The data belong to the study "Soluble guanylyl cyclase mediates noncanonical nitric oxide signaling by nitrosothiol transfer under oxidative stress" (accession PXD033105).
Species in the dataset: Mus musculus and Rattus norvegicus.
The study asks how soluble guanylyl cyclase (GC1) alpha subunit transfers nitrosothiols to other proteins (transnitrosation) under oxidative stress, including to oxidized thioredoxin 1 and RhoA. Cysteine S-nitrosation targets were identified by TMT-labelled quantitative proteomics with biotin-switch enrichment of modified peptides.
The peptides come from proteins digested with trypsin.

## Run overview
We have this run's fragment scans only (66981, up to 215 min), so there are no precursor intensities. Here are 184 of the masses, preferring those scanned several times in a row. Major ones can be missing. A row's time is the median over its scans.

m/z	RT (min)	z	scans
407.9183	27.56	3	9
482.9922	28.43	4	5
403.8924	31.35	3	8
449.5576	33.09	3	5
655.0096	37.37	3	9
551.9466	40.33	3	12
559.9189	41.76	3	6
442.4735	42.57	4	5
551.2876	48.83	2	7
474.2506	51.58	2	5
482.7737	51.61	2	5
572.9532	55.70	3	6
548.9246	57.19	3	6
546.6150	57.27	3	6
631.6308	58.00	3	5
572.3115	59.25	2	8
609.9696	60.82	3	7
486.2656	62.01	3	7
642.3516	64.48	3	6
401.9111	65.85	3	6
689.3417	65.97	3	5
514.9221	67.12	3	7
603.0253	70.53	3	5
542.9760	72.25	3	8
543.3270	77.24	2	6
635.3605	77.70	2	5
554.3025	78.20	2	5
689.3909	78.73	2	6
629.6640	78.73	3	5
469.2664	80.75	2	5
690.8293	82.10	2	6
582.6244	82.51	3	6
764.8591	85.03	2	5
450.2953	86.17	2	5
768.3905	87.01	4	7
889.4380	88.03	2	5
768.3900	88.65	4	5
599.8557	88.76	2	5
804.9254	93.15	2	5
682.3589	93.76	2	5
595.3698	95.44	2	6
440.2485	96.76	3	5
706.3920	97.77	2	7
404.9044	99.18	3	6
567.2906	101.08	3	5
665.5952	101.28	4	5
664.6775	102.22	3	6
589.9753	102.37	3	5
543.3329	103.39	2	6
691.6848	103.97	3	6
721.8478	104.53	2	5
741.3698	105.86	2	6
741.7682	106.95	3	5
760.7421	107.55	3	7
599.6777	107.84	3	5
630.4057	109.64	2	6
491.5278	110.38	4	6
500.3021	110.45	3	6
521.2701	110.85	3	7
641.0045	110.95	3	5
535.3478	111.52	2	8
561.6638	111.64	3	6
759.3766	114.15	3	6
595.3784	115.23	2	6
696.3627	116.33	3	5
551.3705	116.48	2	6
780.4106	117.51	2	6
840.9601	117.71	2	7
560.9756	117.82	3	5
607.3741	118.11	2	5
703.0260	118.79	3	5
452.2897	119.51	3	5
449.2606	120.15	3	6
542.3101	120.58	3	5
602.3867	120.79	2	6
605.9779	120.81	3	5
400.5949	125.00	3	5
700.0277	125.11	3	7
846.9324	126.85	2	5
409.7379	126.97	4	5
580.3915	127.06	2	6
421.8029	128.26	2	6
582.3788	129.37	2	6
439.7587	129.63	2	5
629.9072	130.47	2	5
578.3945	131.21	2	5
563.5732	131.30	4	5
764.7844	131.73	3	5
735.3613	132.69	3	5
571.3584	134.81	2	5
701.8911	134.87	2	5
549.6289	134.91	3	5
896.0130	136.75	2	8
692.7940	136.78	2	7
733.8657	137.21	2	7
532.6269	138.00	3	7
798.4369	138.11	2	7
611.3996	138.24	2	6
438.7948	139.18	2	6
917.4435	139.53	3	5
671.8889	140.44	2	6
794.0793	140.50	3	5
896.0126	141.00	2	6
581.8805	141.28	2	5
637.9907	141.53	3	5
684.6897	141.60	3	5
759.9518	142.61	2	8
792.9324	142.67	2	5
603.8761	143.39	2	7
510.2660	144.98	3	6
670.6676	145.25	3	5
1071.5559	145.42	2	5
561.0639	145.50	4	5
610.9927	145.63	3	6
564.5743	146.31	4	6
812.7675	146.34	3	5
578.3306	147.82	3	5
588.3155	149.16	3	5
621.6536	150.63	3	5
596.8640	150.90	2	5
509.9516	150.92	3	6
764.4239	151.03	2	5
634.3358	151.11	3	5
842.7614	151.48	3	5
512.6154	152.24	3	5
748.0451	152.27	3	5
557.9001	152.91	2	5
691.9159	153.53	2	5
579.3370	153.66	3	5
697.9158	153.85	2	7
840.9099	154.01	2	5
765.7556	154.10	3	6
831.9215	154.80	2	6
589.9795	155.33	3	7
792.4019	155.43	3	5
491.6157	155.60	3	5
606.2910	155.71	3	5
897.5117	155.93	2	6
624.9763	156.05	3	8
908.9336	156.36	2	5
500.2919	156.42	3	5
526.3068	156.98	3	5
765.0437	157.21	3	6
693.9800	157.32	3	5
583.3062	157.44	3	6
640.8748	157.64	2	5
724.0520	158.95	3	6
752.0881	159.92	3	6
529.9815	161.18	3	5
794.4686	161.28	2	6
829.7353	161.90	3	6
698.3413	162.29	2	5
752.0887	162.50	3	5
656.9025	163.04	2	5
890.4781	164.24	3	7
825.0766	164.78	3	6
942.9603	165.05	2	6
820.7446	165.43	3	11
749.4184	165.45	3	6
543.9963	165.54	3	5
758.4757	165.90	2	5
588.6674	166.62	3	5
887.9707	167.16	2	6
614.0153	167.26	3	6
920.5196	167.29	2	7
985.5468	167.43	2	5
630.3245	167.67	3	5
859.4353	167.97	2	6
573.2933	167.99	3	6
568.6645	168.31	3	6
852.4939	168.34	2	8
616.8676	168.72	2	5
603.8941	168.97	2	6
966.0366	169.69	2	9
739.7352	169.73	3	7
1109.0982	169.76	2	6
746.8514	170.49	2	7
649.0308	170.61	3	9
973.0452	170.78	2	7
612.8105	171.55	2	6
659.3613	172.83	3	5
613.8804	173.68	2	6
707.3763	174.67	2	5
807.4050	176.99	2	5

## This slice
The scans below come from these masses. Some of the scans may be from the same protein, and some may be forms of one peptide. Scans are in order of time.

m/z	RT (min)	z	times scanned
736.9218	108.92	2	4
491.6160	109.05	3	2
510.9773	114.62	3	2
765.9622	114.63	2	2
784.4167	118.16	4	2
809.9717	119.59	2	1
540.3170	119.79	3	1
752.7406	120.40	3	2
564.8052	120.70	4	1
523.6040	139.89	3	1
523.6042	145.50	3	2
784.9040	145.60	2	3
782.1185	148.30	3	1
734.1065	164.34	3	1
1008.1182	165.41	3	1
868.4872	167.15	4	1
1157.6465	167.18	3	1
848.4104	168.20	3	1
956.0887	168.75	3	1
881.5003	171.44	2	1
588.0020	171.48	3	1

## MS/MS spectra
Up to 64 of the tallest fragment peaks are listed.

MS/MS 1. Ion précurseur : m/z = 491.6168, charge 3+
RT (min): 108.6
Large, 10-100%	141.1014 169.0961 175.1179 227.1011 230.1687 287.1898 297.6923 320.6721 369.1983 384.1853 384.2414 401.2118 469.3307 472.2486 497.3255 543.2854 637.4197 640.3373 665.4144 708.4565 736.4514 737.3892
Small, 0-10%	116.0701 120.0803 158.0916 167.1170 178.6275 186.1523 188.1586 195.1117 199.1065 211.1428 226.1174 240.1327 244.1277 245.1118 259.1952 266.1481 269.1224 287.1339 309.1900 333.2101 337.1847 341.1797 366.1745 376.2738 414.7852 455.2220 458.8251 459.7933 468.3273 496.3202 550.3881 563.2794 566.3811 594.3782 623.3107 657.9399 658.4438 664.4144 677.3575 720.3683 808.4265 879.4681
Ion assignments: 175.1179 -> y1, 401.2118 -> y3, 472.2486 -> y4, 543.2854 -> y5, 640.3373 -> y6, 320.6721 -> y6++, 737.3892 -> y7, 369.1983 -> y7++, 808.4265 -> y8, 879.4681 -> y9, 287.1898 -> b1, 384.2414 -> b2, 497.3255 -> b3, 594.3782 -> b4, 665.4144 -> b5, 736.4514 -> b6, 158.0916 -> y1-NH3, 287.1339 -> y2-NH3, 384.1853 -> y3-NH3, 455.2220 -> y4-NH3, 623.3107 -> y6-NH3, 720.3683 -> y7-NH3, 259.1952 -> a1, 469.3307 -> a3, 566.3811 -> a4, 637.4197 -> a5, 708.4565 -> a6, 141.1014 -> PA-CO internal, 167.1170 -> PP-CO internal, 169.0961 -> PA internal, 195.1117 -> PP internal, 199.1065 -> PE-CO internal, 211.1428 -> PL internal, 227.1011 -> PE internal, 240.1327 -> PAA internal, 266.1481 -> APP internal, 337.1847 -> PAAP internal, 563.2794 -> PPAAPE internal, 230.1687 -> tag ion
Proposed sequence: [+229.1629]-GPLPAAPPAAPER
Confidence: 0.99
Competing matches: nothing close

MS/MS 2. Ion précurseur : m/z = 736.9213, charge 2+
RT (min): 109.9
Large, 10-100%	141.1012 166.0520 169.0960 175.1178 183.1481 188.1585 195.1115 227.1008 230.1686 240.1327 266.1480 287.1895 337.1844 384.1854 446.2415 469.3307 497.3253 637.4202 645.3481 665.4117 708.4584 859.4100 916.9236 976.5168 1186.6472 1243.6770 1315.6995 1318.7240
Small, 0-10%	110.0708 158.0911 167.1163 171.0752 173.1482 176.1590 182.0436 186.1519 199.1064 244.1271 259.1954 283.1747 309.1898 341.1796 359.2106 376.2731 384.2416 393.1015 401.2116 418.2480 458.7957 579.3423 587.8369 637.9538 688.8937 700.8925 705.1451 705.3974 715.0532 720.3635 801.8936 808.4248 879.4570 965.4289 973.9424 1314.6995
Same neutral mass as scan 1, in a different charge state. Recurring here: scan 1's b1, b2, b3, b5, y1, y3, y8 and y9.
Ion assignments: 175.1178 -> y1, 401.2116 -> y3, 808.4248 -> y8, 879.4570 -> y9, 976.5168 -> y10, 1186.6472 -> y12, 287.1895 -> b1, 384.2416 -> b2, 497.3253 -> b3, 665.4117 -> b5, 158.0911 -> y1-NH3, 384.1854 -> y3-NH3, 720.3635 -> y7-NH3, 259.1954 -> a1, 469.3307 -> a3, 637.4202 -> a5, 240.1327 -> PAA internal, 266.1480 -> APP internal, 337.1844 -> PAAP internal, 230.1686 -> tag ion
Proposed sequence: [+229.1629]-GPLPAAPPAAPER
Confidence: 0.99
Competing matches: nothing close

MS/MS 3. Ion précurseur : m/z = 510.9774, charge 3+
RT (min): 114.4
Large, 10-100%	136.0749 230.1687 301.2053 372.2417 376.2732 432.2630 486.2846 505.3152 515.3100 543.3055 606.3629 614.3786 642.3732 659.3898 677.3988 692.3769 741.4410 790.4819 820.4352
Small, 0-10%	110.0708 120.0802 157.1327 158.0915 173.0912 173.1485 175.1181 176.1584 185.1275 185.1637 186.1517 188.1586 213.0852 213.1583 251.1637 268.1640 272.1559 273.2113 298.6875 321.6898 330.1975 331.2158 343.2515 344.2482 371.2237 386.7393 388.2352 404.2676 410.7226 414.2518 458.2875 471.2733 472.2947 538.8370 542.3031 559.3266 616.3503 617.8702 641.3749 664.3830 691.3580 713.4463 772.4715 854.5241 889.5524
Ion assignments: 376.2732 -> y1, 505.3152 -> y2, 606.3629 -> y3, 677.3988 -> y4, 790.4819 -> y5, 889.5524 -> y6, 301.2053 -> b1, 372.2417 -> b2, 486.2846 -> b3, 543.3055 -> b4, 642.3732 -> b5, 741.4410 -> b6, 854.5241 -> b7, 659.3898 -> y4-H2O, 330.1975 -> y4-H2O++, 772.4715 -> y5-H2O, 386.7393 -> y5-H2O++, 273.2113 -> a1, 344.2482 -> a2, 458.2875 -> a3, 515.3100 -> a4, 614.3786 -> a5, 713.4463 -> a6, 157.1327 -> LA-CO internal, 173.0912 -> AT internal, 185.1275 -> LA internal, 185.1637 -> VL-CO internal, 213.1583 -> VL internal, 230.1687 -> tag ion
Proposed sequence: [+229.1629]-AANGVVLATEK[+229.1629]
Confidence: 0.99
Competing matches: nothing close

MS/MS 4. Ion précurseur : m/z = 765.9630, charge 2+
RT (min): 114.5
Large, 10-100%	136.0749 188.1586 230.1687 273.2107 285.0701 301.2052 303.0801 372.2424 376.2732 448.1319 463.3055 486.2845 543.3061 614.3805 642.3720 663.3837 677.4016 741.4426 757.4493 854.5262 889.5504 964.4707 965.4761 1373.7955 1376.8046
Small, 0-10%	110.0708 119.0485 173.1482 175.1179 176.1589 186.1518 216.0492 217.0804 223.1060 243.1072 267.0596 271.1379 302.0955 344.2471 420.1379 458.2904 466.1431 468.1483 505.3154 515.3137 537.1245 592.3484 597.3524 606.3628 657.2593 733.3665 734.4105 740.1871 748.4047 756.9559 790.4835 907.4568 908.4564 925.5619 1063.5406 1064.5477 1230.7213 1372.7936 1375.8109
The same neutral mass as scan 3, at another charge and at about the same time. The peaks in common include scan 3's b6, b7, y1, y2, y3, y4, y5 and y6.
Ion assignments: 376.2732 -> y1, 505.3154 -> y2, 606.3628 -> y3, 677.4016 -> y4, 790.4835 -> y5, 889.5504 -> y6, 1230.7213 -> y10, 301.2052 -> b1, 372.2424 -> b2, 486.2845 -> b3, 543.3061 -> b4, 642.3720 -> b5, 741.4426 -> b6, 854.5262 -> b7, 925.5619 -> b8, 273.2107 -> a1, 344.2471 -> a2, 458.2904 -> a3, 515.3137 -> a4, 614.3805 -> a5, 756.9559 -> precursor-H2O++, 757.4493 -> precursor-NH3++, 243.1072 -> ANG internal, 271.1379 -> NGV internal, 230.1687 -> tag ion
Proposed sequence: [+229.1629]-AANGVVLATEK[+229.1629]
Confidence: 0.99
Competing matches: nothing close

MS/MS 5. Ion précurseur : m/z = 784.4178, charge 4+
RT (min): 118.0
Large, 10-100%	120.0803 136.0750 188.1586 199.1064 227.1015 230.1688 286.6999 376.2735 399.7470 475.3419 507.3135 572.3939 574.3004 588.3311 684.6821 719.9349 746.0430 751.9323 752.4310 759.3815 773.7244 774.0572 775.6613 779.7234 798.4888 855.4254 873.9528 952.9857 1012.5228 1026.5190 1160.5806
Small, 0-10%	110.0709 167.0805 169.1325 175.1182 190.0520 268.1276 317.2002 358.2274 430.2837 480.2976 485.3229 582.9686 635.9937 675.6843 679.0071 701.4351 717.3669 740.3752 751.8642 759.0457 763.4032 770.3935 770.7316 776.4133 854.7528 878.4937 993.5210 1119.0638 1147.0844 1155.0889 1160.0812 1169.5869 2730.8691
Ion assignments: 376.2735 -> y1, 475.3419 -> y2, 572.3939 -> y3, 286.6999 -> y3++, 701.4351 -> y4, 798.4888 -> y5, 399.7470 -> y5++, 317.2002 -> b1, 430.2837 -> b2, 480.2976 -> b5++, 588.3311 -> b7++, 873.9528 -> b12++, 582.9686 -> b12+++, 952.9857 -> b14++, 1026.5190 -> b15++, 684.6821 -> b15+++, 746.0430 -> b17+++, 779.7234 -> b18+++, 1160.0812 -> b18-H2O++, 1160.5806 -> b18-NH3++, 199.1064 -> TP internal, 227.1015 -> PE internal, 120.0803 -> immonium F, 230.1688 -> tag ion
Proposed sequence: [+229.1629]-SLGK[+229.1629]DSEGRNEDASFPSTPEPVK[+229.1629]
Confidence: 0.99
Competing matches: nothing close

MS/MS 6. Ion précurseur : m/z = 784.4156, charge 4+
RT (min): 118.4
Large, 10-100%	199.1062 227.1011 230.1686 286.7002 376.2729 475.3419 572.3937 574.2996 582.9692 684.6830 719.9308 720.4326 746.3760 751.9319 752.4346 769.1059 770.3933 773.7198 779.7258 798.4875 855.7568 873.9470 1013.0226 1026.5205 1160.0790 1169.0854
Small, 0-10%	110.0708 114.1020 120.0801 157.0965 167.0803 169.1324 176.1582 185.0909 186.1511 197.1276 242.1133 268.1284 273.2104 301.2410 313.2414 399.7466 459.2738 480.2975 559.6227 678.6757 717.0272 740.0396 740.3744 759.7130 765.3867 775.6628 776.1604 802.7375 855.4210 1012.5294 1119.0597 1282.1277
The same precursor as scan 5 and at about the same time. Recurring here: scan 5's b15+++, b18+++, y1, y2, y3, y3++, y5 and y5++.
Ion assignments: 376.2729 -> y1, 475.3419 -> y2, 572.3937 -> y3, 286.7002 -> y3++, 798.4875 -> y5, 399.7466 -> y5++, 480.2975 -> b5++, 873.9470 -> b12++, 582.9692 -> b12+++, 1026.5205 -> b15++, 684.6830 -> b15+++, 717.0272 -> b16+++, 1169.0854 -> b18++, 779.7258 -> b18+++, 1282.1277 -> b20++, 1160.0790 -> b18-H2O++, 157.0965 -> PS-CO internal, 167.0803 -> PS-H2O internal, 169.1324 -> PV-CO internal, 185.0909 -> PS internal, 197.1276 -> PV internal, 199.1062 -> TP internal, 227.1011 -> PE internal, 120.0801 -> immonium F, 230.1686 -> tag ion
Proposed sequence: [+229.1629]-SLGK[+229.1629]DSEGRNEDASFPSTPEPVK[+229.1629]
Confidence: 0.90
Competing matches: nothing close

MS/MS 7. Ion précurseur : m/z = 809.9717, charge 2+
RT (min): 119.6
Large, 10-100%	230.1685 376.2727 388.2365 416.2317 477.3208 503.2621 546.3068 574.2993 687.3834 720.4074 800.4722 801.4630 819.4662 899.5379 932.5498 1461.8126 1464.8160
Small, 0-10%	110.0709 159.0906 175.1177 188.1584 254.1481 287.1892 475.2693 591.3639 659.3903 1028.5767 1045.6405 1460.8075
Ion assignments: 376.2727 -> y1, 477.3208 -> y2, 591.3639 -> y3, 720.4074 -> y4, 819.4662 -> y5, 932.5498 -> y6, 1045.6405 -> y7, 287.1892 -> b1, 416.2317 -> b2, 503.2621 -> b3, 574.2993 -> b4, 687.3834 -> b5, 800.4722 -> b6, 899.5379 -> b7, 1028.5767 -> b8, 388.2365 -> a2, 475.2693 -> a3, 546.3068 -> a4, 659.3903 -> a5, 801.4630 -> precursor-NH3++, 230.1685 -> tag ion
Proposed sequence: [+229.1629]-GESAILVENTK[+229.1629]
Confidence: 0.99
Competing matches: nothing close

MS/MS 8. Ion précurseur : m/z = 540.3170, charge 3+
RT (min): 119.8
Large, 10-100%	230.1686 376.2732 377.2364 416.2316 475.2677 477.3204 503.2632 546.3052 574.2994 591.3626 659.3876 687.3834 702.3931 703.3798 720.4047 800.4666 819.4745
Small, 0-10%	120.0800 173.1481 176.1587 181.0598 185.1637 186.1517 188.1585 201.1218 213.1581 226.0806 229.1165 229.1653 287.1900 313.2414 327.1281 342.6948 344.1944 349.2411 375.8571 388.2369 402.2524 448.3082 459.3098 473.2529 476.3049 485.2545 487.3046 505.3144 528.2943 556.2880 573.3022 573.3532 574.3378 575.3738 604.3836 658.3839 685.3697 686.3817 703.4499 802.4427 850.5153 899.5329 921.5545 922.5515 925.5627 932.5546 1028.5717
The same neutral mass as scan 7, in a different charge state and at about the same time. Shared peaks include that scan's b7, b8, y1, y2, y3, y4, y5 and y6.
Ion assignments: 376.2732 -> y1, 477.3204 -> y2, 591.3626 -> y3, 720.4047 -> y4, 819.4745 -> y5, 932.5546 -> y6, 287.1900 -> b1, 416.2316 -> b2, 503.2632 -> b3, 574.2994 -> b4, 687.3834 -> b5, 800.4666 -> b6, 899.5329 -> b7, 1028.5717 -> b8, 459.3098 -> y2-H2O, 573.3532 -> y3-H2O, 574.3378 -> y3-NH3, 702.3931 -> y4-H2O, 703.3798 -> y4-NH3, 802.4427 -> y5-NH3, 485.2545 -> b3-H2O, 556.2880 -> b4-H2O, 388.2369 -> a2, 475.2677 -> a3, 546.3052 -> a4, 659.3876 -> a5, 185.1637 -> LV-CO internal, 201.1218 -> VE-CO internal, 213.1581 -> LV internal, 229.1165 -> VE internal, 230.1686 -> tag ion
Proposed sequence: [+229.1629]-GESAILVENTK[+229.1629]
Confidence: 0.99
Competing matches: nothing close

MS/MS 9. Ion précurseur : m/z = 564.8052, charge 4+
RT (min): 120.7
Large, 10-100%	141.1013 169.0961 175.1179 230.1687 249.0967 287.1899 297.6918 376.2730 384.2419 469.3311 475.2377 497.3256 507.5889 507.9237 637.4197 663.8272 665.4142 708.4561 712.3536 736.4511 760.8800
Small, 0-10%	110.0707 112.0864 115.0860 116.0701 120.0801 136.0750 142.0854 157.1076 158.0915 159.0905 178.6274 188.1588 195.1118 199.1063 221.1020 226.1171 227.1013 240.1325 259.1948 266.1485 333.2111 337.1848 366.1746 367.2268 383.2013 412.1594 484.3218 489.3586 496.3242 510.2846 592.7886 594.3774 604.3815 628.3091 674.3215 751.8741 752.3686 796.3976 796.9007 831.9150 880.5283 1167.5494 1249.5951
Against scan 1, the neutral mass is about 783.36 Da heavier. Shared peaks include scan 1's b1, b2, b3, b4, b5, b6 and y1. Moved by the same mass, divided by the ion's charge: scan 1's y6++ to 712.3536 (y12++ here), y7++ to 760.8800 (y13++ here).
Ion assignments: 175.1179 -> y1, 674.3215 -> y5, 592.7886 -> y9++, 628.3091 -> y10++, 663.8272 -> y11++, 712.3536 -> y12++, 475.2377 -> y12+++, 760.8800 -> y13++, 507.5889 -> y13+++, 796.3976 -> y14++, 831.9150 -> y15++, 287.1899 -> b1, 384.2419 -> b2, 497.3256 -> b3, 594.3774 -> b4, 665.4142 -> b5, 736.4511 -> b6, 157.1076 -> y1-H2O, 158.0915 -> y1-NH3, 1167.5494 -> y9-NH3, 751.8741 -> y13-H2O++, 752.3686 -> y13-NH3++, 259.1948 -> a1, 469.3311 -> a3, 637.4197 -> a5, 708.4561 -> a6, 141.1013 -> PA-CO internal, 169.0961 -> PA internal, 195.1118 -> PP internal, 199.1063 -> PE-CO internal, 226.1171 -> QP internal, 227.1013 -> PE internal, 240.1325 -> PAA internal, 266.1485 -> APP internal, 337.1848 -> PAAP internal, 383.2013 -> PER internal, 112.0864 -> immonium R-NH3, 159.0905 -> immonium W, 230.1687 -> tag ion, 507.9237 -> y13+++ isotope, 796.9007 -> y14++ isotope
Proposed sequence: [+229.1629]-GPLPAAPPAAPERQPSWER
Confidence: 0.99
Competing matches: nothing close

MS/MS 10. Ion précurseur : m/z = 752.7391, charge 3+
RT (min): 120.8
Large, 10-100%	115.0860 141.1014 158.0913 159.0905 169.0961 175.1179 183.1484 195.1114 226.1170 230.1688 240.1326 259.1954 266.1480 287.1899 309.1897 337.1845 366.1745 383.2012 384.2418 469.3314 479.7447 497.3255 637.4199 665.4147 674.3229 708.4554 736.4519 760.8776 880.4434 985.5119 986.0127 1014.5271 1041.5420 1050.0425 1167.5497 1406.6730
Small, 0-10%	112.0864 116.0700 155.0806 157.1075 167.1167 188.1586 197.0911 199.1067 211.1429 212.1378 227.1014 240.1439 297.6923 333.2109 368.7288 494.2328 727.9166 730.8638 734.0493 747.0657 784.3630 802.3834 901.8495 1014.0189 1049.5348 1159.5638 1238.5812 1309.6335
Same neutral mass as scan 9, in a different charge state and at about the same time. Shared peaks include that scan's b1, b2, b3, b5, b6, y1, y5 and y13++.
Ion assignments: 175.1179 -> y1, 674.3229 -> y5, 802.3834 -> y6, 479.7447 -> y7++, 760.8776 -> y13++, 880.4434 -> y16++, 985.5119 -> y18++, 287.1899 -> b1, 384.2418 -> b2, 497.3255 -> b3, 665.4147 -> b5, 736.4519 -> b6, 727.9166 -> b13++, 1041.5420 -> b18++, 157.1075 -> y1-H2O, 158.0913 -> y1-NH3, 784.3630 -> y6-H2O, 1167.5497 -> y9-NH3, 1238.5812 -> y10-NH3, 1309.6335 -> y11-NH3, 1406.6730 -> y12-NH3, 259.1954 -> a1, 469.3314 -> a3, 637.4199 -> a5, 708.4554 -> a6, 747.0657 -> precursor-NH3+++, 141.1014 -> PA-CO internal, 167.1167 -> PP-CO internal, 169.0961 -> PA internal, 183.1484 -> PL-CO internal, 195.1114 -> PP internal, 199.1067 -> PE-CO internal, 211.1429 -> PL internal, 226.1170 -> QP internal, 227.1014 -> PE internal, 240.1326 -> PAA internal, 266.1480 -> APP internal, 337.1845 -> PAAP internal, 383.2012 -> PER internal, 112.0864 -> immonium R-NH3, 159.0905 -> immonium W, 230.1688 -> tag ion, 986.0127 -> y18++ isotope
Proposed sequence: [+229.1629]-GPLPAAPPAAPERQPSWER
Confidence: 0.99
Competing matches: nothing close

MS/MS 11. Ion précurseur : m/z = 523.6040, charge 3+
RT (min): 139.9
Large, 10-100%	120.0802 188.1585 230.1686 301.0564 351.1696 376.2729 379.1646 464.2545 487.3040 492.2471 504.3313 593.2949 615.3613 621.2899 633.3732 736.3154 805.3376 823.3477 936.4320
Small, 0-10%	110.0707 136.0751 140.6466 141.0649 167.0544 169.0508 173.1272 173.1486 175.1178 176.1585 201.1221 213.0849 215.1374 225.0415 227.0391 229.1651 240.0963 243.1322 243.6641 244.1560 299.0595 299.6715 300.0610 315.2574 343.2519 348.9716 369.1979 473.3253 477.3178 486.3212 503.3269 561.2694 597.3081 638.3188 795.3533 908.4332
Ion assignments: 376.2729 -> y1, 504.3313 -> y2, 633.3732 -> y3, 379.1646 -> b1, 492.2471 -> b2, 621.2899 -> b3, 736.3154 -> b4, 823.3477 -> b5, 936.4320 -> b6, 486.3212 -> y2-H2O, 487.3040 -> y2-NH3, 244.1560 -> y2-NH3++, 615.3613 -> y3-H2O, 805.3376 -> b5-H2O, 351.1696 -> a1, 464.2545 -> a2, 593.2949 -> a3, 795.3533 -> a5, 908.4332 -> a6, 173.1272 -> SL-CO internal, 201.1221 -> SL internal, 215.1374 -> LE-CO internal, 243.1322 -> LE internal, 230.1686 -> tag ion
Proposed sequence: [+229.1629]-C[+45.9877]LEDSLEQK[+229.1629]
Confidence: 0.99
Competing matches: nothing close

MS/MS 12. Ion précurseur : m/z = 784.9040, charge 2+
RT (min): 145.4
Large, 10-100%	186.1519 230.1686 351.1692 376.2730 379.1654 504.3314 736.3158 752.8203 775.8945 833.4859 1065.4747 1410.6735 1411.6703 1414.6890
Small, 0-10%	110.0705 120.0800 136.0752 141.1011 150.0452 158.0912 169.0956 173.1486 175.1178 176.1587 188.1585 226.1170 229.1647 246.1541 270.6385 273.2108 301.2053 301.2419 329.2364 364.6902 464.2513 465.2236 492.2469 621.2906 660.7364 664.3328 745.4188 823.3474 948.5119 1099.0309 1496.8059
Same neutral mass as scan 11, at another charge, but 6 min later. Recurring here: that scan's b1, b2, b3, b4, b5, y1 and y2.
Ion assignments: 376.2730 -> y1, 504.3314 -> y2, 833.4859 -> y5, 948.5119 -> y6, 379.1654 -> b1, 492.2469 -> b2, 621.2906 -> b3, 736.3158 -> b4, 823.3474 -> b5, 1065.4747 -> b7, 351.1692 -> a1, 464.2513 -> a2, 775.8945 -> precursor-H2O++, 230.1686 -> tag ion
Proposed sequence: [+229.1629]-C[+45.9877]LEDSLEQK[+229.1629]
Confidence: 0.99
Competing matches: nothing close

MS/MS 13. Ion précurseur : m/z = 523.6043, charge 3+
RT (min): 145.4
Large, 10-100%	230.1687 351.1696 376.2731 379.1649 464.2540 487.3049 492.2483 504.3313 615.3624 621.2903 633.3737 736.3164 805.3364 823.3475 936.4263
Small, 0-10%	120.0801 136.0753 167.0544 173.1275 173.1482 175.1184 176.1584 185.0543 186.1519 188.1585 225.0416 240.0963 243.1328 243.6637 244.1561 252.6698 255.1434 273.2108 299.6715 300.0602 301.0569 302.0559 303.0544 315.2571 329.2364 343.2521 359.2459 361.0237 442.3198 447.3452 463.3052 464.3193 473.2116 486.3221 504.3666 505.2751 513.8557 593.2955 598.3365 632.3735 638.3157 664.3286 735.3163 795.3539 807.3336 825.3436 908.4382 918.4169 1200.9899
Same precursor as scan 11, but 6 min later. Shared peaks include that scan's b2, b3, b4, b5, b6, y1, y2 and y3.
Ion assignments: 376.2731 -> y1, 504.3313 -> y2, 252.6698 -> y2++, 633.3737 -> y3, 379.1649 -> b1, 492.2483 -> b2, 621.2903 -> b3, 736.3164 -> b4, 823.3475 -> b5, 936.4263 -> b6, 359.2459 -> y1-NH3, 486.3221 -> y2-H2O, 487.3049 -> y2-NH3, 244.1561 -> y2-NH3++, 615.3624 -> y3-H2O, 805.3364 -> b5-H2O, 918.4169 -> b6-H2O, 351.1696 -> a1, 464.2540 -> a2, 593.2955 -> a3, 795.3539 -> a5, 908.4382 -> a6, 243.1328 -> LE internal, 230.1687 -> tag ion
Proposed sequence: [+229.1629]-C[+45.9877]LEDSLEQK[+229.1629]
Confidence: 0.99
Competing matches: nothing close

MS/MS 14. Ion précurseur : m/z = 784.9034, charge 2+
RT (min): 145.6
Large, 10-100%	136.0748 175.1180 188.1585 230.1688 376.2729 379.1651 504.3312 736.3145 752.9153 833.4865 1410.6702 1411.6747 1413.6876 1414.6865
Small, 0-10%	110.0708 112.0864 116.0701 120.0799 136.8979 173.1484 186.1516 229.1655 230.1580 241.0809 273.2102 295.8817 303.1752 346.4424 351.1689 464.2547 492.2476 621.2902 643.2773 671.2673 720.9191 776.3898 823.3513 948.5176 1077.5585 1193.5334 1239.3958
The same neutral mass as scan 13, in a different charge state and at about the same time. Shared peaks include that scan's b1, b2, b3, b4, b5, y1 and y2.
Ion assignments: 376.2729 -> y1, 504.3312 -> y2, 833.4865 -> y5, 948.5176 -> y6, 1077.5585 -> y7, 379.1651 -> b1, 492.2476 -> b2, 621.2902 -> b3, 736.3145 -> b4, 823.3513 -> b5, 1193.5334 -> b8, 351.1689 -> a1, 464.2547 -> a2, 776.3898 -> precursor-NH3++, 230.1688 -> tag ion
Proposed sequence: [+229.1629]-C[+45.9877]LEDSLEQK[+229.1629]
Confidence: 0.99
Competing matches: nothing close

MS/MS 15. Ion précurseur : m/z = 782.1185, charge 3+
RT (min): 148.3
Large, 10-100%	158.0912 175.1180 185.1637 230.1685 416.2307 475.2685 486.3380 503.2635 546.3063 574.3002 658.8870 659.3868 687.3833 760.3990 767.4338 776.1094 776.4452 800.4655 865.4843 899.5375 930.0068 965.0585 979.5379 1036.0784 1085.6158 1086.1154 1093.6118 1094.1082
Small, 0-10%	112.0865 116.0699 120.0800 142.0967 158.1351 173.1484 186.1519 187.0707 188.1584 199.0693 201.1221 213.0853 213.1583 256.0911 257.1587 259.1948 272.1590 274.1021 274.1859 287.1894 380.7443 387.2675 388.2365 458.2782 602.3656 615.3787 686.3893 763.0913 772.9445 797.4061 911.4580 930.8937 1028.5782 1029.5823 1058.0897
Relative to scan 8, this peptide measures about 725.40 Da heavier. Recurring here: scan 8's b1, b2, b3, b4, b5, b6, b7 and b8.
Ion assignments: 175.1180 -> y1, 274.1859 -> y2, 387.2675 -> y3, 486.3380 -> y4, 615.3787 -> y5, 658.8870 -> y9++, 772.9445 -> y11++, 965.0585 -> y15++, 1029.5823 -> y16++, 287.1894 -> b1, 416.2307 -> b2, 503.2635 -> b3, 574.3002 -> b4, 687.3833 -> b5, 800.4655 -> b6, 899.5375 -> b7, 1028.5782 -> b8, 865.4843 -> b12++, 930.0068 -> b13++, 979.5379 -> b14++, 1036.0784 -> b15++, 1085.6158 -> b16++, 158.0912 -> y1-NH3, 257.1587 -> y2-NH3, 259.1948 -> a1, 388.2365 -> a2, 475.2685 -> a3, 546.3063 -> a4, 659.3868 -> a5, 776.1094 -> precursor-H2O+++, 776.4452 -> precursor-NH3+++, 185.1637 -> LV-CO internal, 213.1583 -> LV internal, 272.1590 -> SAI internal, 112.0865 -> immonium R-NH3, 230.1685 -> tag ion, 1086.1154 -> b16++ isotope
Proposed sequence: [+229.1629]-GESAILVENTK[+229.1629]EEVIVR
Confidence: 0.99
Competing matches: nothing close

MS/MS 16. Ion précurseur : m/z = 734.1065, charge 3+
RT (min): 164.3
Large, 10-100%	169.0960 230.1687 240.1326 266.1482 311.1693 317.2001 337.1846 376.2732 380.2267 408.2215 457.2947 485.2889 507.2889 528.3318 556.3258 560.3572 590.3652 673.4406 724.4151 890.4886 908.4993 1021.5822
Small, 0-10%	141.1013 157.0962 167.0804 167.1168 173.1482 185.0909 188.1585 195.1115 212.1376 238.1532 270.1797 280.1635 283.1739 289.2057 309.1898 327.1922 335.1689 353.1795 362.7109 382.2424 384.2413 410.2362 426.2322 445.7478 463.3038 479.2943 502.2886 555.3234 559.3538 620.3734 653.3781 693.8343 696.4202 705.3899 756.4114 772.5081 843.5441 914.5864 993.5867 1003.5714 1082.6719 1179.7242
Ion assignments: 376.2732 -> y1, 463.3038 -> y2, 560.3572 -> y3, 673.4406 -> y4, 772.5081 -> y5, 843.5441 -> y6, 914.5864 -> y7, 1082.6719 -> y9, 1179.7242 -> y10, 590.3652 -> y10++, 317.2001 -> b1, 485.2889 -> b3, 556.3258 -> b4, 653.3781 -> b5, 724.4151 -> b6, 908.4993 -> b8, 1021.5822 -> b9, 890.4886 -> b8-H2O, 1003.5714 -> b9-H2O, 289.2057 -> a1, 457.2947 -> a3, 528.3318 -> a4, 696.4202 -> a6, 993.5867 -> a9, 141.1013 -> PA-CO internal, 157.0962 -> PS-CO internal, 167.0804 -> PS-H2O internal, 167.1168 -> PP-CO internal, 169.0960 -> PA internal, 185.0909 -> PS internal, 195.1115 -> PP internal, 240.1326 -> PAA internal, 266.1482 -> PAP internal, 311.1693 -> AAPA internal, 337.1846 -> PAAP internal, 353.1795 -> PAPS internal, 408.2215 -> PAAPA internal, 410.2362 -> PAAAV internal, 507.2889 -> PPAAAV internal, 230.1687 -> tag ion
Proposed sequence: [+229.1629]-SPAAPAPSLPPAAAVLPSK[+229.1629]
Confidence: 0.99
Competing matches: nothing close

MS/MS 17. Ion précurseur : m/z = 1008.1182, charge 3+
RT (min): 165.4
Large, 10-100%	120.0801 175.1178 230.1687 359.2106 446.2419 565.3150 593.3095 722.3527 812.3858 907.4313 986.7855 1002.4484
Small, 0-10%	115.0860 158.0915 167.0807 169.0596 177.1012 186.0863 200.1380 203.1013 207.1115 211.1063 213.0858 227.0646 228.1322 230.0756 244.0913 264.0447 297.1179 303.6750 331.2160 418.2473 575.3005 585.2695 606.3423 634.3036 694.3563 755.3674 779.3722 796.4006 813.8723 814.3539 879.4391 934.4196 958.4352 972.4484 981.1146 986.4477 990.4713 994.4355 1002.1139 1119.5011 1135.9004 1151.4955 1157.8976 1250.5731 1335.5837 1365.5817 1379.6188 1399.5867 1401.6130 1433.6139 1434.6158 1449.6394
Ion assignments: 175.1178 -> y1, 331.2160 -> y2, 606.3423 -> y5, 303.6750 -> y5++, 634.3036 -> y11++, 755.3674 -> y13++, 812.3858 -> y14++, 934.4196 -> y16++, 359.2106 -> b1, 446.2419 -> b2, 593.3095 -> b3, 722.3527 -> b4, 779.3722 -> b5, 907.4313 -> b6, 1399.5867 -> b10, 158.0915 -> y1-NH3, 1151.4955 -> y10-NH3, 1250.5731 -> y11-NH3, 1379.6188 -> y12-NH3, 575.3005 -> b3-H2O, 990.4713 -> b7-CH4SO, 1335.5837 -> b10-CH4SO, 418.2473 -> a2, 565.3150 -> a3, 694.3563 -> a4, 879.4391 -> a6, 986.7855 -> precursor-CH4SO+++, 1002.1139 -> precursor-H2O+++, 1002.4484 -> precursor-NH3+++, 186.0863 -> GQ internal, 200.1380 -> NI-CO internal, 228.1322 -> NI internal, 230.0756 -> DN internal, 244.0913 -> NE internal, 264.0447 -> C[+45.9877]N internal, 120.0801 -> immonium F, 230.1687 -> tag ion
Proposed sequence: [+229.1629]-ESFEGQM[+15.9949]TEDNIEVGIC[+45.9877]NEAGFRR
Confidence: 0.99
Competing matches: nothing close

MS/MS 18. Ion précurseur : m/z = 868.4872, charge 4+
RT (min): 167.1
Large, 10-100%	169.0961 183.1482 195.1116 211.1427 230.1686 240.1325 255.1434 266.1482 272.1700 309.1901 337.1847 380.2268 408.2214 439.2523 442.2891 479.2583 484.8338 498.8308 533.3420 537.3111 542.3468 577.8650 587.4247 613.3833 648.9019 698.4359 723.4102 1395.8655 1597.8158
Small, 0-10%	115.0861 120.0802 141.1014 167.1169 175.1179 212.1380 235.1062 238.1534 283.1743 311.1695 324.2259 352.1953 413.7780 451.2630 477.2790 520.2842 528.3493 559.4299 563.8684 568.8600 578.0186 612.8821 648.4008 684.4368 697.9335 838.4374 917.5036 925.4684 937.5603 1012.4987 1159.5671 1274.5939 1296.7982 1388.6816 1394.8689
Ion assignments: 175.1179 -> y1, 272.1700 -> y2, 537.3111 -> y5, 723.4102 -> y7, 838.4374 -> y8, 925.4684 -> y9, 1012.4987 -> y10, 1159.5671 -> y11, 1274.5939 -> y12, 1597.8158 -> y15, 587.4247 -> b1, 413.7780 -> b4++, 442.2891 -> b5++, 498.8308 -> b6++, 542.3468 -> b7++, 577.8650 -> b8++, 613.3833 -> b9++, 1296.7982 -> b10, 648.9019 -> b10++, 1395.8655 -> b11, 698.4359 -> b11++, 937.5603 -> b17++, 255.1434 -> y2-NH3, 520.2842 -> y5-NH3, 533.3420 -> b7-H2O++, 568.8600 -> b8-H2O++, 559.4299 -> a1, 141.1014 -> PA-CO internal, 167.1169 -> PP-CO internal, 169.0961 -> PA internal, 183.1482 -> PL-CO internal, 195.1116 -> PP internal, 211.1427 -> PL internal, 235.1062 -> FS internal, 240.1325 -> PAA internal, 266.1482 -> PPA internal, 311.1695 -> PAAA internal, 324.2259 -> PLL internal, 337.1847 -> PPAA internal, 408.2214 -> PPAAA internal, 439.2523 -> PLLD internal, 479.2583 -> PPAAAA internal, 120.0802 -> immonium F, 230.1686 -> tag ion
Proposed sequence: [+229.1629]-K[+229.1629]PAAGLSAAAVPPAAAAPLLDFSSDSVPPAPR
Confidence: 0.99
Competing matches: nothing close

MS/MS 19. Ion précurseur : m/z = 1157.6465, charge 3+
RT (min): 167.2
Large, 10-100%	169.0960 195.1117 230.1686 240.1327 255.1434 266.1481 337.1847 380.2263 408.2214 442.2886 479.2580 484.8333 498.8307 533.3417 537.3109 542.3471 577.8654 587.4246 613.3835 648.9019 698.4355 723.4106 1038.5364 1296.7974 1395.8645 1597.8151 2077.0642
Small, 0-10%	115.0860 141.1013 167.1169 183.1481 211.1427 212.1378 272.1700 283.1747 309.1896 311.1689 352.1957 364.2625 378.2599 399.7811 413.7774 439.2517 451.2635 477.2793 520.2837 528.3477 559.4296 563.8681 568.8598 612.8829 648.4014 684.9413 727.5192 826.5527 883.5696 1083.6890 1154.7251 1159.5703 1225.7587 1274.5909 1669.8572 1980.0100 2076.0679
Same neutral mass as scan 18, at another charge and at about the same time. Recurring here: that scan's b11, b11++, y2, y5, y7, y11, y12 and y15.
Ion assignments: 272.1700 -> y2, 537.3109 -> y5, 723.4106 -> y7, 1159.5703 -> y11, 1274.5909 -> y12, 1597.8151 -> y15, 2076.0679 -> y21, 1038.5364 -> y21++, 587.4246 -> b1, 378.2599 -> b3++, 826.5527 -> b4, 413.7774 -> b4++, 883.5696 -> b5, 442.2886 -> b5++, 498.8307 -> b6++, 1083.6890 -> b7, 542.3471 -> b7++, 1154.7251 -> b8, 577.8654 -> b8++, 1225.7587 -> b9, 613.3835 -> b9++, 1296.7974 -> b10, 648.9019 -> b10++, 1395.8645 -> b11, 698.4355 -> b11++, 255.1434 -> y2-NH3, 520.2837 -> y5-NH3, 533.3417 -> b7-H2O++, 568.8598 -> b8-H2O++, 559.4296 -> a1, 727.5192 -> a3, 141.1013 -> PA-CO internal, 167.1169 -> PP-CO internal, 169.0960 -> PA internal, 183.1481 -> PL-CO internal, 195.1117 -> PP internal, 211.1427 -> PL internal, 240.1327 -> PAA internal, 266.1481 -> PPA internal, 311.1689 -> PAAA internal, 337.1847 -> PPAA internal, 408.2214 -> PPAAA internal, 439.2517 -> PLLD internal, 479.2580 -> PPAAAA internal, 230.1686 -> tag ion, 2077.0642 -> y21 isotope
Proposed sequence: [+229.1629]-K[+229.1629]PAAGLSAAAVPPAAAAPLLDFSSDSVPPAPR
Confidence: 0.99
Competing matches: nothing close

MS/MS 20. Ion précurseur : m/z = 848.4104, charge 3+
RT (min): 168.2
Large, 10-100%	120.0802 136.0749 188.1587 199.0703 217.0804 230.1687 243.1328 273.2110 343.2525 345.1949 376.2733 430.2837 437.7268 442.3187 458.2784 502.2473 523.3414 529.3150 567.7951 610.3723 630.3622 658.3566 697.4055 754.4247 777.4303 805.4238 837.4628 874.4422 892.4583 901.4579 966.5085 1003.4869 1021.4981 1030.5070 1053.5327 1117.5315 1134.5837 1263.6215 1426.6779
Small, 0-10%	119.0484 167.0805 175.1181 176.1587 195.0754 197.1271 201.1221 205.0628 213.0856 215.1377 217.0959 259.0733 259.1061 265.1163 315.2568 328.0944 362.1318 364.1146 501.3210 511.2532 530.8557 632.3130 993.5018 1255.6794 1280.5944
Ion assignments: 376.2733 -> y1, 523.3414 -> y2, 610.3723 -> y3, 697.4055 -> y4, 754.4247 -> y5, 901.4579 -> y6, 1030.5070 -> y7, 1117.5315 -> y8, 1280.5944 -> y9, 345.1949 -> b1, 458.2784 -> b2, 529.3150 -> b3, 658.3566 -> b4, 805.4238 -> b5, 892.4583 -> b6, 1021.4981 -> b7, 1134.5837 -> b8, 1263.6215 -> b9, 1426.6779 -> b10, 837.4628 -> y6-CH4SO, 966.5085 -> y7-CH4SO, 1053.5327 -> y8-CH4SO, 874.4422 -> b6-H2O, 1003.4869 -> b7-H2O, 430.2837 -> a2, 501.3210 -> a3, 630.3622 -> a4, 777.4303 -> a5, 993.5018 -> a7, 199.0703 -> SE-H2O internal, 205.0628 -> M[+15.9949]G internal, 215.1377 -> EL-CO internal, 217.0804 -> SE internal, 243.1328 -> EL internal, 364.1146 -> SEM[+15.9949] internal, 120.0802 -> immonium F, 136.0749 -> immonium Y, 230.1687 -> tag ion
Proposed sequence: [+229.1629]-DLAEFSELEYSEM[+15.9949]GSSFK[+229.1629]
Confidence: 0.99
Competing matches: nothing close

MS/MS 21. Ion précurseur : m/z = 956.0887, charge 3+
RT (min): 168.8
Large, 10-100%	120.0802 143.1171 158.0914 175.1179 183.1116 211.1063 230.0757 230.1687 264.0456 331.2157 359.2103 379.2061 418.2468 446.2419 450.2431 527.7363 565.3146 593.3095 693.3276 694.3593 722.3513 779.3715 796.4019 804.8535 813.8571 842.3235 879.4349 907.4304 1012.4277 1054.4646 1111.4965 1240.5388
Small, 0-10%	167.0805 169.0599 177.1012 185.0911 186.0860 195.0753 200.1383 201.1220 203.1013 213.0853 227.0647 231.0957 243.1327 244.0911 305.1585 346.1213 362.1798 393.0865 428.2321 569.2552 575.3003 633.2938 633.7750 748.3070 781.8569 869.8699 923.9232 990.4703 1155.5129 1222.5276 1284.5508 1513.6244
Relative to scan 17, this peptide measures about 156.09 Da lighter. Shared peaks include that scan's b1, b2, b3, b4, b5, b6 and y1. Shifted by that mass: scan 17's y5 to 450.2431 (y4 here).
Ion assignments: 175.1179 -> y1, 379.2061 -> y3, 450.2431 -> y4, 693.3276 -> y6, 842.3235 -> y7, 1012.4277 -> y9, 1111.4965 -> y10, 1240.5388 -> y11, 359.2103 -> b1, 446.2419 -> b2, 593.3095 -> b3, 722.3513 -> b4, 779.3715 -> b5, 907.4304 -> b6, 1054.4646 -> b7, 1155.5129 -> b8, 1284.5508 -> b9, 1513.6244 -> b11, 158.0914 -> y1-NH3, 305.1585 -> y2-NH3, 362.1798 -> y3-NH3, 1222.5276 -> y11-H2O, 428.2321 -> b2-H2O, 575.3003 -> b3-H2O, 990.4703 -> b7-CH4SO, 331.2157 -> a1, 418.2468 -> a2, 565.3146 -> a3, 694.3593 -> a4, 879.4349 -> a6, 186.0860 -> GQ internal, 203.1013 -> TE-CO internal, 213.0853 -> TE-H2O internal, 230.0757 -> DN internal, 231.0957 -> TE internal, 243.1327 -> IE internal, 244.0911 -> NE internal, 264.0456 -> C[+45.9877]N internal, 346.1213 -> TED internal, 393.0865 -> C[+45.9877]NE internal, 120.0802 -> immonium F, 230.1687 -> tag ion
Proposed sequence: [+229.1629]-ESFEGQM[+15.9949]TEDNIEVGIC[+45.9877]NEAGFR
Confidence: 0.99
Competing matches: nothing close

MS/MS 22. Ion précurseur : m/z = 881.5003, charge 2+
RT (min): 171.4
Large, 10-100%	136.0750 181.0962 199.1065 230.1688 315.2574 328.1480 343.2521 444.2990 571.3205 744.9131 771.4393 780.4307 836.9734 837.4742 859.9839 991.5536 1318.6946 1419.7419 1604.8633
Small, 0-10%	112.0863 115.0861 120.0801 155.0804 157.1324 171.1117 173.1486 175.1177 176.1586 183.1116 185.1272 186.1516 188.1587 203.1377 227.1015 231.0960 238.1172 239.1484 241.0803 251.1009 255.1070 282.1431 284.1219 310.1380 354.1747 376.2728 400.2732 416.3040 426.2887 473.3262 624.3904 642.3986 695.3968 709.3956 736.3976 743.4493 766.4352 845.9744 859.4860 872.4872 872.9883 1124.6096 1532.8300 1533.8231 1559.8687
Ion assignments: 203.1377 -> y2, 991.5536 -> y9, 1318.6946 -> y12, 1419.7419 -> y13, 343.2521 -> b1, 444.2990 -> b2, 642.3986 -> b4, 771.4393 -> b5, 571.3205 -> b8++, 709.3956 -> b10++, 744.9131 -> b11++, 1559.8687 -> b12, 780.4307 -> b12++, 836.9734 -> b13++, 185.1272 -> y2-H2O, 426.2887 -> b2-H2O, 624.3904 -> b4-H2O, 1124.6096 -> b8-NH3, 315.2574 -> a1, 416.3040 -> a2, 743.4493 -> a5, 872.4872 -> precursor-H2O++, 872.9883 -> precursor-NH3++, 171.1117 -> TP-CO internal, 181.0962 -> TP-H2O internal, 199.1065 -> TP internal, 231.0960 -> TE internal, 310.1380 -> PTE-H2O internal, 328.1480 -> PTE internal, 112.0863 -> immonium R-NH3, 136.0750 -> immonium Y, 230.1688 -> tag ion, 837.4742 -> b13++ isotope
Proposed sequence: [+229.1629]-LTPTEVRDYLAAIA
Confidence: 0.99
Competing matches: nothing close

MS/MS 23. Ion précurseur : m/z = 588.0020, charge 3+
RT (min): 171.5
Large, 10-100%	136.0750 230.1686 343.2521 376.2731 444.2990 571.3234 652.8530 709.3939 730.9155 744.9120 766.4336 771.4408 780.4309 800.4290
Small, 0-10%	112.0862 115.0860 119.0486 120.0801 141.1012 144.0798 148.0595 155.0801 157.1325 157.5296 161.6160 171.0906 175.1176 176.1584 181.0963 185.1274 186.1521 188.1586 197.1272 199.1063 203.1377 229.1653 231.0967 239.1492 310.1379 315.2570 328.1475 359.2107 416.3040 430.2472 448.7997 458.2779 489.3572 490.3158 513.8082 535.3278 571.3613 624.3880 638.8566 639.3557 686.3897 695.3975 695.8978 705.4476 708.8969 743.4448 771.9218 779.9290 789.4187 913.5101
The same neutral mass as scan 22, at another charge and at about the same time. Recurring here: scan 22's b1, b2, b5, b8++, b10++, b11++, b12++ and y2.
Ion assignments: 203.1377 -> y2, 343.2521 -> b1, 444.2990 -> b2, 771.4408 -> b5, 513.8082 -> b7++, 571.3234 -> b8++, 652.8530 -> b9++, 709.3939 -> b10++, 744.9120 -> b11++, 780.4309 -> b12++, 185.1274 -> y2-H2O, 624.3880 -> b4-H2O, 771.9218 -> b12-NH3++, 315.2570 -> a1, 416.3040 -> a2, 743.4448 -> a5, 181.0963 -> TP-H2O internal, 199.1063 -> TP internal, 231.0967 -> TE internal, 310.1379 -> PTE-H2O internal, 328.1475 -> PTE internal, 112.0862 -> immonium R-NH3, 136.0750 -> immonium Y, 230.1686 -> tag ion
Proposed sequence: [+229.1629]-LTPTEVRDYLAAIA
Confidence: 0.99
Competing matches: nothing close

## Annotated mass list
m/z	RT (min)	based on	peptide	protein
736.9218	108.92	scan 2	[+229.1629]-GPLPAAPPAAPER	Rtn4
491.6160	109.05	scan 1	[+229.1629]-GPLPAAPPAAPER	Rtn4
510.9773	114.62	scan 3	[+229.1629]-AANGVVLATEK[+229.1629]	Psma2
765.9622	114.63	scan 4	[+229.1629]-AANGVVLATEK[+229.1629]	Psma2
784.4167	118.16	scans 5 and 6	[+229.1629]-SLGK[+229.1629]DSEGRNEDASFPSTPEPVK[+229.1629]	Rtn4
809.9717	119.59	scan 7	[+229.1629]-GESAILVENTK[+229.1629]	Rtn4
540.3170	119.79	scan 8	[+229.1629]-GESAILVENTK[+229.1629]	Rtn4
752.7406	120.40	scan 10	[+229.1629]-GPLPAAPPAAPERQPSWER	Rtn4
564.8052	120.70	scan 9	[+229.1629]-GPLPAAPPAAPERQPSWER	Rtn4
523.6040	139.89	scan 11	[+229.1629]-C[+45.9877]LEDSLEQK[+229.1629]	Rtn4
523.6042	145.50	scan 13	[+229.1629]-C[+45.9877]LEDSLEQK[+229.1629]	Rtn4
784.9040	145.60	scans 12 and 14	[+229.1629]-C[+45.9877]LEDSLEQK[+229.1629]	Rtn4
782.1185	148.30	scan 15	[+229.1629]-GESAILVENTK[+229.1629]EEVIVR	Rtn4
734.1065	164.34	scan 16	[+229.1629]-SPAAPAPSLPPAAAVLPSK[+229.1629]	Rtn4
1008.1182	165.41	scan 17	[+229.1629]-ESFEGQM[+15.9949]TEDNIEVGIC[+45.9877]NEAGFRR	Psma2
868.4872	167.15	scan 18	[+229.1629]-K[+229.1629]PAAGLSAAAVPPAAAAPLLDFSSDSVPPAPR	Rtn4
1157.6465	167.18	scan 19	[+229.1629]-K[+229.1629]PAAGLSAAAVPPAAAAPLLDFSSDSVPPAPR	Rtn4
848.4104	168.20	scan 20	[+229.1629]-DLAEFSELEYSEM[+15.9949]GSSFK[+229.1629]	Rtn4
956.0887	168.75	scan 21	[+229.1629]-ESFEGQM[+15.9949]TEDNIEVGIC[+45.9877]NEAGFR	Psma2
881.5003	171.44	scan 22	[+229.1629]-LTPTEVRDYLAAIA	Psma2
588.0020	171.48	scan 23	[+229.1629]-LTPTEVRDYLAAIA	Psma2

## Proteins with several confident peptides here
- Scans 1, 2, 5, 6, 7, 8, 9, 10, 11, 12, 13, 14, 15, 16, 18, 19 and 20: 9 peptides of Reticulon-4 (Rtn4, Q9JK11, Rattus norvegicus). These scans cover residues 60-129, 276-293, 298-314 and 403-434 of its 1163 residues.
- Scans 3, 4, 17, 21, 22 and 23: 4 peptides of Proteasome subunit alpha type-2 (Psma2, P17220, Rattus norvegicus). These scans cover residues 40-50 and 197-234 of its 234 residues.